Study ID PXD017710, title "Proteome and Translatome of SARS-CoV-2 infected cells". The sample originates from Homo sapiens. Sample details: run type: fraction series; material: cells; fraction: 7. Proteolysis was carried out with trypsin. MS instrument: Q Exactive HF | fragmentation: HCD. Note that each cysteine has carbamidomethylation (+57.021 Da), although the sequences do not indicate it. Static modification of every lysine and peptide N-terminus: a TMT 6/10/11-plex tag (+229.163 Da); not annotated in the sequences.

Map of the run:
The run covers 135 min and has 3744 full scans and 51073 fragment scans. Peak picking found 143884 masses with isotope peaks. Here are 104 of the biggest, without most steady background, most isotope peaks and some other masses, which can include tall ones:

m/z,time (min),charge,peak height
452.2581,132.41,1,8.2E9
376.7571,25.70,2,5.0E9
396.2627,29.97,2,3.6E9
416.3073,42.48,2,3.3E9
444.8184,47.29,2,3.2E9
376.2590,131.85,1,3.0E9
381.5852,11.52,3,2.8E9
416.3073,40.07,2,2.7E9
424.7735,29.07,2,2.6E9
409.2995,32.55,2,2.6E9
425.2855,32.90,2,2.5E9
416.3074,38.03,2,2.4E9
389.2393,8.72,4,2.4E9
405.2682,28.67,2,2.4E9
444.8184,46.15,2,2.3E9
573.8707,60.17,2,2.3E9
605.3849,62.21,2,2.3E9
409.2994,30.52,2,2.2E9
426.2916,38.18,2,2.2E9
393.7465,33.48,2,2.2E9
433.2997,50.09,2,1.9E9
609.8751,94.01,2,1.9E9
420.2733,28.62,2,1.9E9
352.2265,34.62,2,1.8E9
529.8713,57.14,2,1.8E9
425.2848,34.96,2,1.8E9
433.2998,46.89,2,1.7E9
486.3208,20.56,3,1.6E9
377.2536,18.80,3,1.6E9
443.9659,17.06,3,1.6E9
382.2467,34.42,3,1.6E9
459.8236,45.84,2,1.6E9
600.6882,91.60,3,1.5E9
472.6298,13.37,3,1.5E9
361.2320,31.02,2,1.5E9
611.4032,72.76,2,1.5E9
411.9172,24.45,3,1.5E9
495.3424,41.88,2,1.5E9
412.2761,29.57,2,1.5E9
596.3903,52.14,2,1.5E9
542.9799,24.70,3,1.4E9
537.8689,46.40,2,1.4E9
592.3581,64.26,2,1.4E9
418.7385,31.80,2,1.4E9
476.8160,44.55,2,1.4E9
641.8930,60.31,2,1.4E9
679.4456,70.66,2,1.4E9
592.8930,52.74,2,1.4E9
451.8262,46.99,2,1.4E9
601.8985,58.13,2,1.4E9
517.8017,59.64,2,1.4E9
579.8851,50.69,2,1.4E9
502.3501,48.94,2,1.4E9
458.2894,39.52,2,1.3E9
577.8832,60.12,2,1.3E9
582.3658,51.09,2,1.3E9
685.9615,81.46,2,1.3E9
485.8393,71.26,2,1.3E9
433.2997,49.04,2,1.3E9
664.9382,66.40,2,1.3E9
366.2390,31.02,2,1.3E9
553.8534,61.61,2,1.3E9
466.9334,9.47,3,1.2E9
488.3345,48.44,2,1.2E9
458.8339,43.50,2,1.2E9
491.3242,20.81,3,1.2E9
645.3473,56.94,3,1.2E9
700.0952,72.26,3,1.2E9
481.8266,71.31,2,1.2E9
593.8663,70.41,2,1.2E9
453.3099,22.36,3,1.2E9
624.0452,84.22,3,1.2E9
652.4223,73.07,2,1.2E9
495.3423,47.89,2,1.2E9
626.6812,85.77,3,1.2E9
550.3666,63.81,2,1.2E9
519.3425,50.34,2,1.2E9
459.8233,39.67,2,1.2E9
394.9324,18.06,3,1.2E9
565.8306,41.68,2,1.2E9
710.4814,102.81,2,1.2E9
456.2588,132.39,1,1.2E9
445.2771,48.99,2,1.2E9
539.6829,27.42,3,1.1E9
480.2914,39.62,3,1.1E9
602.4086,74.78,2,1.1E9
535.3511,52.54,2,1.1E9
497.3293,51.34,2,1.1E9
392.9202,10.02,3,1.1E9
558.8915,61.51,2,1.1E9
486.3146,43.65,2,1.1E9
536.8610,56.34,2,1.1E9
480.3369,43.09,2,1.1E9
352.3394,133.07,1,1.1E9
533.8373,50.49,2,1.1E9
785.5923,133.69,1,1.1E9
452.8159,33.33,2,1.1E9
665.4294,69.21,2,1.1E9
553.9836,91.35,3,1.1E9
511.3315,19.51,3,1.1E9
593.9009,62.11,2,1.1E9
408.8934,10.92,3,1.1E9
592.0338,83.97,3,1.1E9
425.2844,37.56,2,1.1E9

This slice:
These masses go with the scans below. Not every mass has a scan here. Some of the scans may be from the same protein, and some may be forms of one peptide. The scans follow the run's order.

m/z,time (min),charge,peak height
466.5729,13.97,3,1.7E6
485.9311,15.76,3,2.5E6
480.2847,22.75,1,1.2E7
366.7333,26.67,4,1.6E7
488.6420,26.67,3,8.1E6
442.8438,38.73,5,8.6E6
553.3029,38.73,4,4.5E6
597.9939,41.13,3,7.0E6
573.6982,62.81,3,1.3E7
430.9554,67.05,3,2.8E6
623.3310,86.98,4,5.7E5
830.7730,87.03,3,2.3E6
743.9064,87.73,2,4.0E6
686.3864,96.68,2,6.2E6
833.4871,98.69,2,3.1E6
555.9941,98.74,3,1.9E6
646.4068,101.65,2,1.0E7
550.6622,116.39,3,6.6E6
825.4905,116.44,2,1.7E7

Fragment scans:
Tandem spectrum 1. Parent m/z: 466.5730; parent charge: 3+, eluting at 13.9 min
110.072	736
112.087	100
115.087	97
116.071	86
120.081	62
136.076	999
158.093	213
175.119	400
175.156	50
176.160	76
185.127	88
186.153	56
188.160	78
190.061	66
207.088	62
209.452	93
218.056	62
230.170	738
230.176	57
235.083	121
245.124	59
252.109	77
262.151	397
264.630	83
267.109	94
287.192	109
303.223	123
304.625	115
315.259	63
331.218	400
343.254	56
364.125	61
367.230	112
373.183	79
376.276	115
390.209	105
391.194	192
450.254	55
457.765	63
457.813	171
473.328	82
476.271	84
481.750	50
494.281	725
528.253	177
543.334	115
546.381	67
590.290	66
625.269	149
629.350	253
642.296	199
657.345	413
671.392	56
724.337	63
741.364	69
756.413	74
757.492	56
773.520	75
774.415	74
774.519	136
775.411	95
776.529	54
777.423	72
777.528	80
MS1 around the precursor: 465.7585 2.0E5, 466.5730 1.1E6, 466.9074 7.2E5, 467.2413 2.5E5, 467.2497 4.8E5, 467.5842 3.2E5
Possible identities:
* TYYVNHESR - very strong, 99%
Annotated peaks: 110.072 is imm(H) | 112.087 is imm(R-NH3) | 136.076 is imm(Y) | 158.093 is y1-NH3 | 175.119 is y1 | 230.170 is intact tag | 245.124 is y2-NH3 | 252.109 is NH internal | 262.151 is y2 | 264.630 is y4++ | 267.109 is HE internal | 303.223 is a1 | 331.218 is b1 | 373.183 is y3-H2O | 391.194 is y3 | 476.271 is b2-H2O | 494.281 is b2 | 528.253 is y4 | 625.269 is y5-NH3 | 629.350 is a3 | 642.296 is y5 | 657.345 is b3 | 724.337 is y6-NH3 | 741.364 is y6 | 756.413 is b4

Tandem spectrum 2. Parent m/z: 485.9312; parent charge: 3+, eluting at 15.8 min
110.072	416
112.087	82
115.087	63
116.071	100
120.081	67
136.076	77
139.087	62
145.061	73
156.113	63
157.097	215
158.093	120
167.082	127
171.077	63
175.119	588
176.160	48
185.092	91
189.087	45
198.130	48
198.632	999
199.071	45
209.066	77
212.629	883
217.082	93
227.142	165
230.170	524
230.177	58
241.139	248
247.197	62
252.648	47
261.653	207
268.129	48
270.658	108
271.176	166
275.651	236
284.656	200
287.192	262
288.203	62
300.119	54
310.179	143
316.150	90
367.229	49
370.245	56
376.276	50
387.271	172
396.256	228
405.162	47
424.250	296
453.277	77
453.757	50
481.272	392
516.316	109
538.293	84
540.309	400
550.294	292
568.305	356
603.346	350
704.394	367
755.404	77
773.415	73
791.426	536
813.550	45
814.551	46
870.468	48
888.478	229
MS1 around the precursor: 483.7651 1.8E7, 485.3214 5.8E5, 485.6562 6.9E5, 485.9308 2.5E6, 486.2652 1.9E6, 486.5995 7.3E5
Possible identities:
* GHGSPSTSEVLR - very strong, 99%
Annotated peaks: 110.072 is imm(H) | 112.087 is imm(R-NH3) | 145.061 is GS internal | 157.097 is SP-CO internal | 158.093 is y1-NH3 | 167.082 is SP-H2O internal | 171.077 is ST-H2O internal | 175.119 is y1 | 185.092 is SP internal | 189.087 is ST internal | 199.071 is SE-H2O internal | 212.629 is b2++ | 217.082 is SE internal | 230.170 is intact tag | 241.139 is b3++ | 271.176 is y2-NH3 | 275.651 is b4-H2O++ | 284.656 is b4++ | 287.192 is b1 | 288.203 is y2 | 316.150 is SEV internal | 370.245 is y3-NH3 | 387.271 is y3 | 396.256 is a2 | 405.162 is STSE internal | 424.250 is b2 | 453.277 is a3 | 481.272 is b3 | 516.316 is y4 | 540.309 is a4 | 550.294 is b4-H2O | 568.305 is b4 | 603.346 is y5 | 704.394 is y6 | 773.415 is y7-H2O | 791.426 is y7 | 870.468 is y8-H2O | 888.478 is y8

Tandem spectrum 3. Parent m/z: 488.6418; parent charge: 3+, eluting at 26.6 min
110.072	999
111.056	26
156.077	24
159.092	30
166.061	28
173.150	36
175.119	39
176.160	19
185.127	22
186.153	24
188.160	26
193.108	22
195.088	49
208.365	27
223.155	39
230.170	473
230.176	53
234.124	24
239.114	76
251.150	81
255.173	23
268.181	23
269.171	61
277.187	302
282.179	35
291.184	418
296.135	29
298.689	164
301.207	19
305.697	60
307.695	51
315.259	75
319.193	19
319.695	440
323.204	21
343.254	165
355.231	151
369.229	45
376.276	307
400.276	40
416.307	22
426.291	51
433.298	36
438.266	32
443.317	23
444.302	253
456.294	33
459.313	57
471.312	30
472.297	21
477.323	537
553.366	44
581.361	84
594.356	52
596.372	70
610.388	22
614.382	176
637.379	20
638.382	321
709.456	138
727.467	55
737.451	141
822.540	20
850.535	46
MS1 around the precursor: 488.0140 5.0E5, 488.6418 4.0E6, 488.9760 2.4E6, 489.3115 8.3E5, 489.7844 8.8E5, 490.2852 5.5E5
Possible identities:
* LTHGVLHTK - very strong, 99%
Annotated peaks: 110.072 is imm(H) | 195.088 is HG internal | 223.155 is LH-CO internal | 230.170 is intact tag | 239.114 is TH internal | 251.150 is LH internal | 282.179 is b3-H2O++ | 291.184 is b3++ | 296.135 is THG internal | 298.689 is y3-H2O++ | 307.695 is y3++ | 315.259 is a1 | 319.695 is b4++ | 343.254 is b1 | 355.231 is y4-H2O++ | 369.229 is b5++ | 376.276 is y1 | 416.307 is a2 | 426.291 is b2-H2O | 444.302 is b2 | 459.313 is y2-H2O | 477.323 is y2 | 553.366 is a3 | 581.361 is b3 | 596.372 is y3-H2O | 610.388 is a4 | 614.382 is y3 | 638.382 is b4 | 709.456 is y4-H2O | 727.467 is y4 | 737.451 is b5 | 822.540 is a6 | 850.535 is b6

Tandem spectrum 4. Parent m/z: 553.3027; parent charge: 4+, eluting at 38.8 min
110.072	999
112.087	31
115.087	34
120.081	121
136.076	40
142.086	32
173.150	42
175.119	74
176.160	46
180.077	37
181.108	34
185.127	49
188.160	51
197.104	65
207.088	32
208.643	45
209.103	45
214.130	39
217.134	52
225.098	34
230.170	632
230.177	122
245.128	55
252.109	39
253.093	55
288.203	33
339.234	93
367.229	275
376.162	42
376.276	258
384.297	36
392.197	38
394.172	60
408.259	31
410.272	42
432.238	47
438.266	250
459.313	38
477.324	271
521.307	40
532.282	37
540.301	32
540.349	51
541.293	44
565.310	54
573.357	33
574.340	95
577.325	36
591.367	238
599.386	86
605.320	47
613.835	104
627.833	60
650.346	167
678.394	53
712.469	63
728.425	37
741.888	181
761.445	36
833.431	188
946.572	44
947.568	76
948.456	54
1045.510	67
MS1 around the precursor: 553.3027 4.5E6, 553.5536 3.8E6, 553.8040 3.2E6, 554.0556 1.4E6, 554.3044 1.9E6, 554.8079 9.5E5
Possible identities:
* HAPN[+0.9840]GRPFFIDHNTK - very strong, 98%
Annotated peaks: 110.072 is imm(H) | 112.087 is imm(R-NH3) | 120.081 is imm(F) | 214.130 is GR internal | 217.134 is PF-CO internal | 225.098 is DH-CO internal | 230.170 is intact tag | 245.128 is PF internal | 252.109 is HN internal | 253.093 is DH internal | 339.234 is a1 | 367.229 is b1 | 376.276 is y1 | 392.197 is PFF internal | 410.272 is a2 | 432.238 is b6++ | 438.266 is b2 | 459.313 is y2-H2O | 477.324 is y2 | 573.357 is y3-H2O | 574.340 is y3-NH3 | 591.367 is y3 | 627.833 is b9++ | 650.346 is b4 | 728.425 is y4 | 741.888 is b11++

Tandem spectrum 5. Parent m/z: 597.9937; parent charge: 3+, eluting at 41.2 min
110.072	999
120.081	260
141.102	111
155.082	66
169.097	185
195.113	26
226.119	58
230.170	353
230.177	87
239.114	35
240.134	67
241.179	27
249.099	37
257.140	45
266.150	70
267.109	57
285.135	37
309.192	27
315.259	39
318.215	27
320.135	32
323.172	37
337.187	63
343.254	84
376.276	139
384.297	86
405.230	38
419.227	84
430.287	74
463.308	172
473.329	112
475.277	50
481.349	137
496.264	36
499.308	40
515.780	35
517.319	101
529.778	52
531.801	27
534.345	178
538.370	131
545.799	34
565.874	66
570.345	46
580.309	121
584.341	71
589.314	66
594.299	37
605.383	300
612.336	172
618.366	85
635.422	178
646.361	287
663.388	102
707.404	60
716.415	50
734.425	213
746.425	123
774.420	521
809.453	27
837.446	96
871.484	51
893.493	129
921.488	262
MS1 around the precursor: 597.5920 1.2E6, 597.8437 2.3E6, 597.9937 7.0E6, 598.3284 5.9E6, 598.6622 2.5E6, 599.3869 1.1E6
Possible identities:
* LSSEQFHEAASK - very strong, 99%
Annotated peaks: 110.072 is imm(H) | 120.081 is imm(F) | 230.170 is intact tag | 239.114 is HE-CO internal | 249.099 is HE-H2O internal | 257.140 is FH-CO internal | 267.109 is HE internal | 285.135 is FH internal | 315.259 is a1 | 343.254 is b1 | 376.276 is y1 | 430.287 is b2 | 463.308 is y2 | 499.308 is b3-H2O | 517.319 is b3 | 529.778 is b7++ | 534.345 is y3 | 594.299 is b8++ | 605.383 is y4 | 618.366 is a4 | 646.361 is b4 | 716.415 is y5-H2O | 734.425 is y5 | 746.425 is a5 | 774.420 is b5 | 871.484 is y6 | 893.493 is a6 | 921.488 is b6

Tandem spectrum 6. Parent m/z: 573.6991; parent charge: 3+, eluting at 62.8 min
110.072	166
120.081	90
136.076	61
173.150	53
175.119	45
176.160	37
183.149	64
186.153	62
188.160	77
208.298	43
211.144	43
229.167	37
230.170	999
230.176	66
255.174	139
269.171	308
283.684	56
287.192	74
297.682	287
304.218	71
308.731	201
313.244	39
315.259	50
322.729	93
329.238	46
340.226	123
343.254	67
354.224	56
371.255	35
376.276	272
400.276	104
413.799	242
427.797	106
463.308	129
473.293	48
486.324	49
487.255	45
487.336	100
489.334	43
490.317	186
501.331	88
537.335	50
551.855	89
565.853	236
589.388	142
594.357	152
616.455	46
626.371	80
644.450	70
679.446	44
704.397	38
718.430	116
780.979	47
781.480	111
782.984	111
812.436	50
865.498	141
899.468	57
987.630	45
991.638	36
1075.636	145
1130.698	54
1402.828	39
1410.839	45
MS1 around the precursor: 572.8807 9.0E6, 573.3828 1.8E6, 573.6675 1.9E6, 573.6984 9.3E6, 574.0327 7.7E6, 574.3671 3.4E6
Possible identities:
* GKPIFEVNK - very strong, 99%
Annotated peaks: 120.081 is imm(F) | 230.170 is intact tag | 287.192 is b1 | 322.729 is b2++ | 371.255 is b3++ | 376.276 is y1 | 427.797 is b4++ | 473.293 is y2-NH3 | 487.255 is PIFE internal | 490.317 is y2 | 501.331 is b5++ | 565.853 is b6++ | 589.388 is y3 | 616.455 is a2 | 644.450 is b2 | 718.430 is y4 | 865.498 is y5 | 1075.636 is y7 | 1130.698 is b6

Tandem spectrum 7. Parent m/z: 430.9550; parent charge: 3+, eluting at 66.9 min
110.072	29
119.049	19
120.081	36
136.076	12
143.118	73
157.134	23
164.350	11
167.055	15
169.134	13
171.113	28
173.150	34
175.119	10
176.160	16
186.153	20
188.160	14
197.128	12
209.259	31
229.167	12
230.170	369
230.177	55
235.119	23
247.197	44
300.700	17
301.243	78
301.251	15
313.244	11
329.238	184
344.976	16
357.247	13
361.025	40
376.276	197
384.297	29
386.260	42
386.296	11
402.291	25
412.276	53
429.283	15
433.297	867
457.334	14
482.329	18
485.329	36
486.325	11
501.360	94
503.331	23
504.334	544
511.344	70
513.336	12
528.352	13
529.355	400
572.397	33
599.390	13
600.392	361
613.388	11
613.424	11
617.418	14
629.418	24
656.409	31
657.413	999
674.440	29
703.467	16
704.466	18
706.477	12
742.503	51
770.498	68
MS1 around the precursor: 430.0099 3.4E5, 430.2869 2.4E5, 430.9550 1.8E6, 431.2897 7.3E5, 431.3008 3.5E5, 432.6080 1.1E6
Possible identities: none found

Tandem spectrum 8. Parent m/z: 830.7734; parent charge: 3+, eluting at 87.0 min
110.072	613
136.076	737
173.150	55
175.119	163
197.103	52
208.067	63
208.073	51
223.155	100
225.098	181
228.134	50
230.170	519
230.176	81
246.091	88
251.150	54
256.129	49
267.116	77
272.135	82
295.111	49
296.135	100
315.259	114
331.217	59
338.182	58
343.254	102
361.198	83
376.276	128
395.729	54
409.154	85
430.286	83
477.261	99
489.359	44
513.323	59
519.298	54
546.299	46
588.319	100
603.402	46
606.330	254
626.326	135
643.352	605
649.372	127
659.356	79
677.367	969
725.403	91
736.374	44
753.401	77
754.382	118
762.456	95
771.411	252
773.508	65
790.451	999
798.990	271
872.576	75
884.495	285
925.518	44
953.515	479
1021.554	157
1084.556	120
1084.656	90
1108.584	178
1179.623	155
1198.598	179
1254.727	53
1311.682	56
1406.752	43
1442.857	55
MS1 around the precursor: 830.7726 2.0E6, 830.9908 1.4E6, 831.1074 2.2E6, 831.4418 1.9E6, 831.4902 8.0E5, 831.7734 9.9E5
Possible identities:
* TTSSAIYMNLASHIQPGTVNR - very strong, 99%
Annotated peaks: 110.072 is imm(H) | 136.076 is imm(Y) | 175.119 is y1 | 197.103 is SH-CO internal | 223.155 is HI-CO internal | 225.098 is SH internal | 228.134 is NL internal | 230.170 is intact tag | 246.091 is MN internal | 251.150 is HI internal | 256.129 is PGT internal | 267.116 is YM-CO internal | 272.135 is y2-NH3 | 295.111 is YM internal | 296.135 is ASH internal | 331.217 is b1 | 338.182 is SHI internal | 409.154 is YMN internal | 519.298 is b3 | 546.299 is y5 | 588.319 is b4-H2O | 606.330 is b4 | 626.326 is y6-NH3 | 643.352 is y6 | 649.372 is a5 | 659.356 is b5-H2O | 677.367 is b5 | 753.401 is y7-H2O | 754.382 is y7-NH3 | 762.456 is a6 | 771.411 is y7 | 790.451 is b6 | 884.495 is y8 | 925.518 is a7 | 953.515 is b7 | 1021.554 is y9 | 1084.556 is b8 | 1108.584 is y10 | 1179.623 is y11 | 1198.598 is b9 | 1311.682 is b10 | 1406.752 is y13

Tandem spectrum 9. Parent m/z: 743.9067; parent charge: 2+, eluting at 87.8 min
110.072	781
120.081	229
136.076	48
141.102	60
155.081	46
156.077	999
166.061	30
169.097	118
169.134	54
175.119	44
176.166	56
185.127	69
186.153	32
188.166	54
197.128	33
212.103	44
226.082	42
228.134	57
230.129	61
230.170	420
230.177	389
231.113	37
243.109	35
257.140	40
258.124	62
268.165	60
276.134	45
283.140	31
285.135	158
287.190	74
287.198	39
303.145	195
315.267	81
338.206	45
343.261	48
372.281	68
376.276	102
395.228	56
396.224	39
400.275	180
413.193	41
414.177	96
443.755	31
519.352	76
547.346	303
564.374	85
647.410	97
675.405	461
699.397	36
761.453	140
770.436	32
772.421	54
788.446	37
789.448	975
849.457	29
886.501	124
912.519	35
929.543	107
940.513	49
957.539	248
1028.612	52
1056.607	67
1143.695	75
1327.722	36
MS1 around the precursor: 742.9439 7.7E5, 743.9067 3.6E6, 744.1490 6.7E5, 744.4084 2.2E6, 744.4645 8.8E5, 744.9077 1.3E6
Possible identities:
* GLFQNPAVQFH - very strong, 99%
Annotated peaks: 110.072 is imm(H) | 120.081 is imm(F) | 141.102 is PA-CO internal | 156.077 is y1 | 169.097 is PA internal | 212.103 is NP internal | 228.134 is VQ internal | 230.170 is intact tag | 243.109 is QN internal | 268.165 is PAV internal | 276.134 is FQ internal | 283.140 is NPA internal | 285.135 is y2-H2O | 287.190 is b1 | 303.145 is y2 | 372.281 is a2 | 396.224 is PAVQ internal | 400.275 is b2 | 413.193 is y3-H2O | 414.177 is y3-NH3 | 519.352 is a3 | 547.346 is b3 | 647.410 is a4 | 675.405 is b4 | 761.453 is a5 | 772.421 is b5-NH3 | 789.448 is b5 | 886.501 is b6 | 929.543 is a7 | 940.513 is b7-NH3 | 957.539 is b7 | 1028.612 is a8 | 1056.607 is b8

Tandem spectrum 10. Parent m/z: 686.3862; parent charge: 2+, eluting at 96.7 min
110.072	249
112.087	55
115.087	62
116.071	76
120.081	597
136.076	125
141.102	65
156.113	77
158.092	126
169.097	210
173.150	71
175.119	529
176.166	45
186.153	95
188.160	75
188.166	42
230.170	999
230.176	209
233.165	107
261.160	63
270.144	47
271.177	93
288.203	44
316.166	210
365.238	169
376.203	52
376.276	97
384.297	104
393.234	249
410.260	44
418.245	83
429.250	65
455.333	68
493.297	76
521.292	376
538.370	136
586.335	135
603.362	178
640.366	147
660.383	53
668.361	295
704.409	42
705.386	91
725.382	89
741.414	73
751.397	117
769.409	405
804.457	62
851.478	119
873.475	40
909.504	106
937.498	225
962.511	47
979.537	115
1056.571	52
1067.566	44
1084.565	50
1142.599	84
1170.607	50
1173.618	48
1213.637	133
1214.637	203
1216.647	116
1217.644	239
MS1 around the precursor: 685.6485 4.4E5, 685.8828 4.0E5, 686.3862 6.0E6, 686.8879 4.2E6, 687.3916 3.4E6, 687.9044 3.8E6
Possible identities:
* YQFTPAFLR - very strong, 99%
Annotated peaks: 112.087 is imm(R-NH3) | 120.081 is imm(F) | 136.076 is imm(Y) | 141.102 is PA-CO internal | 158.092 is y1-NH3 | 169.097 is PA internal | 175.119 is y1 | 230.170 is intact tag | 233.165 is FL-CO internal | 261.160 is FL internal | 270.144 is TPA internal | 271.177 is y2-NH3 | 288.203 is y2 | 316.166 is PAF internal | 365.238 is a1 | 393.234 is b1 | 418.245 is y3-NH3 | 429.250 is PAFL internal | 493.297 is a2 | 521.292 is b2 | 586.335 is y5-NH3 | 603.362 is y5 | 640.366 is a3 | 668.361 is b3 | 704.409 is y6 | 741.414 is a4 | 751.397 is b4-H2O | 769.409 is b4 | 851.478 is y7 | 909.504 is a6 | 937.498 is b6 | 962.511 is y8-NH3 | 979.537 is y8 | 1056.571 is a7 | 1084.565 is b7

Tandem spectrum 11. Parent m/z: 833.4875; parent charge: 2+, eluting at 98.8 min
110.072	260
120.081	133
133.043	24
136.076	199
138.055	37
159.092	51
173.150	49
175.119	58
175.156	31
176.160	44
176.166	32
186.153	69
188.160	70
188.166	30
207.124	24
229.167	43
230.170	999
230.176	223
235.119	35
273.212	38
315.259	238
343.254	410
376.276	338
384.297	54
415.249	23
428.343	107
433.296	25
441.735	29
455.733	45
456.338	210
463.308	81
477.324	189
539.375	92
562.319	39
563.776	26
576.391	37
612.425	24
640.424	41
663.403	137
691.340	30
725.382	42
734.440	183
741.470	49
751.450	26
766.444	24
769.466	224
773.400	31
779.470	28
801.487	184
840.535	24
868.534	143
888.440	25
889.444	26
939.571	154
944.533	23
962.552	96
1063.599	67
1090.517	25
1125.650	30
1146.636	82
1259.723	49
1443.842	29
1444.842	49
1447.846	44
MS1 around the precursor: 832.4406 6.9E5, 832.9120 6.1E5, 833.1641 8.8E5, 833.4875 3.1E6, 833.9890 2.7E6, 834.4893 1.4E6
Possible identities:
* LLM[+15.9949]TEVAWTK - very strong, 99%
Annotated peaks: 159.092 is imm(W) | 230.170 is intact tag | 315.259 is a1 | 343.254 is b1 | 376.276 is y1 | 428.343 is a2 | 456.338 is b2 | 477.324 is y2 | 539.375 is b3-CH4SO | 640.424 is b4-CH4SO | 663.403 is y3 | 734.440 is y4 | 769.466 is b5-CH4SO | 801.487 is prec-CH4SO++ | 868.534 is b6-CH4SO | 939.571 is b7-CH4SO | 944.533 is y6-H2O | 962.552 is y6 | 1063.599 is y7 | 1125.650 is b8-CH4SO | 1146.636 is y8-CH4SO | 1259.723 is y9-CH4SO
Likely co-fragmented peptide: GQFYYISDDTPHQSYDNLNYTLSK (4+), giving 415.249 is b2 | 463.308 is y2 | 562.319 is b3 | 576.391 is y3 | 725.382 is b4 | 888.440 is b5

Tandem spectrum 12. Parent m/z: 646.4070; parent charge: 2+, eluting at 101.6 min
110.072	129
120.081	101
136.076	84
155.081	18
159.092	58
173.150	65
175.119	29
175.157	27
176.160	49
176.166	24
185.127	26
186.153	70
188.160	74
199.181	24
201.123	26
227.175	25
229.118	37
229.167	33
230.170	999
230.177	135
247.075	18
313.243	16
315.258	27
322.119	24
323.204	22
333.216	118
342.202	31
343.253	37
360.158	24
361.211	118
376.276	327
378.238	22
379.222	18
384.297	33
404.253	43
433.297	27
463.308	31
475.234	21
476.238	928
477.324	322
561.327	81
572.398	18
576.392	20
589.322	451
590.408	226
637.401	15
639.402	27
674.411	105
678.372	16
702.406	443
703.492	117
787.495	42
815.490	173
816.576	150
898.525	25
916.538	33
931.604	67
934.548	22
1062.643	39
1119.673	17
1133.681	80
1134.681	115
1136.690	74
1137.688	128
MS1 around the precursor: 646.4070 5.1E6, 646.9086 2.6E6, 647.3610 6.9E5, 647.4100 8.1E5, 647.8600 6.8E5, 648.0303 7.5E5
Possible identities:
* MDLLLTK - very strong, 99%
Annotated peaks: 199.181 is LL-CO internal | 201.123 is DL-CO internal | 227.175 is LL internal | 229.118 is DL internal | 230.170 is intact tag | 333.216 is a1 | 342.202 is DLL internal | 361.211 is b1 | 376.276 is y1 | 476.238 is b2 | 477.324 is y2 | 561.327 is a3 | 572.398 is y3-H2O | 589.322 is b3 | 590.408 is y3 | 637.401 is prec-H2O++ | 674.411 is a4 | 702.406 is b4 | 703.492 is y4 | 787.495 is a5 | 815.490 is b5 | 816.576 is y5 | 898.525 is b6-H2O | 916.538 is b6 | 931.604 is y6

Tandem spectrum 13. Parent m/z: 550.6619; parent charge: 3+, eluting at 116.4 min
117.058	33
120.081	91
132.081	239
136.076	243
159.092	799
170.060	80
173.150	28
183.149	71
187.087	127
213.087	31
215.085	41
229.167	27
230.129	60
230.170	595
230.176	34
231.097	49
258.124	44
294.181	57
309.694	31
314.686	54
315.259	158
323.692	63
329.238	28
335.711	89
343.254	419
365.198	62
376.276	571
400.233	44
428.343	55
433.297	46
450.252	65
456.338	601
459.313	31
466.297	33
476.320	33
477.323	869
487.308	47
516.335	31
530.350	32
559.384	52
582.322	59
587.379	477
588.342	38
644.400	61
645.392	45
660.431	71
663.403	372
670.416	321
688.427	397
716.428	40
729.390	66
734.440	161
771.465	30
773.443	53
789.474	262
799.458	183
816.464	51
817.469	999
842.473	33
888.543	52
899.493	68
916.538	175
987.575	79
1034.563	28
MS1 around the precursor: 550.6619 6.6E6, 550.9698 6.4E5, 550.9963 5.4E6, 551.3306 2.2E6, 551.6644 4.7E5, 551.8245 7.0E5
Compared with scan 11, this peptide measures about 16.00 Da lighter. Shared peaks include that scan's b1, b2, y1, y2, y3 and y4.
Possible identities:
* LLMTEVAWTK - very strong, 99%
Annotated peaks: 159.092 is imm(W) | 213.087 is TE-H2O internal | 230.129 is AW-CO internal | 230.170 is intact tag | 231.097 is TE internal | 258.124 is AW internal | 315.259 is a1 | 323.692 is y3-NH3++ | 343.254 is b1 | 376.276 is y1 | 428.343 is a2 | 456.338 is b2 | 459.313 is y2-H2O | 477.323 is y2 | 559.384 is a3 | 587.379 is b3 | 645.392 is y3-H2O | 660.431 is a4 | 663.403 is y3 | 670.416 is b4-H2O | 688.427 is b4 | 716.428 is y4-H2O | 734.440 is y4 | 789.474 is a5 | 799.458 is b5-H2O | 817.469 is b5 | 888.543 is a6 | 916.538 is b6 | 987.575 is b7

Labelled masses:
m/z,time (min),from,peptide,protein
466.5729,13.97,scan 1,TYYVNHESR,NEDD4
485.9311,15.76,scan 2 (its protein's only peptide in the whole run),GHGSPSTSEVLR,PIGG (rests on one peptide)
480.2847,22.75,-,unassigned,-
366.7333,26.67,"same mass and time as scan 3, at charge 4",LTHGVLHTK,PLD3
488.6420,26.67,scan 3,LTHGVLHTK,PLD3
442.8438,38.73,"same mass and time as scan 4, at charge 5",HAPN[+0.9840]GRPFFIDHNTK,NEDD4
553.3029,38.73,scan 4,HAPN[+0.9840]GRPFFIDHNTK,NEDD4
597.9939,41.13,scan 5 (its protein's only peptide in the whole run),LSSEQFHEAASK,CHCHD6 (rests on one peptide)
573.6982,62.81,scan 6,GKPIFEVNK,SCYL2
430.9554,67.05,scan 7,unassigned,-
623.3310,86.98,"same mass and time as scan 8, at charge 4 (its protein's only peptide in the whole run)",TTSSAIYMNLASHIQPGTVNR,GATAD2B (rests on one peptide)
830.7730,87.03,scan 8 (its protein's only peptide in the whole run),TTSSAIYMNLASHIQPGTVNR,GATAD2B (rests on one peptide)
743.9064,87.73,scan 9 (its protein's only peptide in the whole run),GLFQNPAVQFH,FLAD1 (rests on one peptide)
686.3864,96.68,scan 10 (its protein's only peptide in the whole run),YQFTPAFLR,UNC119 (or a close relative) (rests on one peptide)
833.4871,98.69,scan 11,LLM[+15.9949]TEVAWTK,IDE
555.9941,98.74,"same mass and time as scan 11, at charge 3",LLM[+15.9949]TEVAWTK,IDE
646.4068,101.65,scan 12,MDLLLTK,SCYL2
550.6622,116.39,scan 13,LLMTEVAWTK,IDE
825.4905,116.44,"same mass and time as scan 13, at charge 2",LLMTEVAWTK,IDE

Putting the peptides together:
- Scans 1 and 4: 2 peptides of E3 ubiquitin-protein ligase NEDD4 (NEDD4, P46934). These scans cover residues 626-634 and 850-864 of its 1319 residues.
- Scans 6 and 12: 2 peptides of SCY1-like protein 2 (SCYL2, Q6P3W7). These scans cover residues 263-271 and 433-439 of its 929 residues.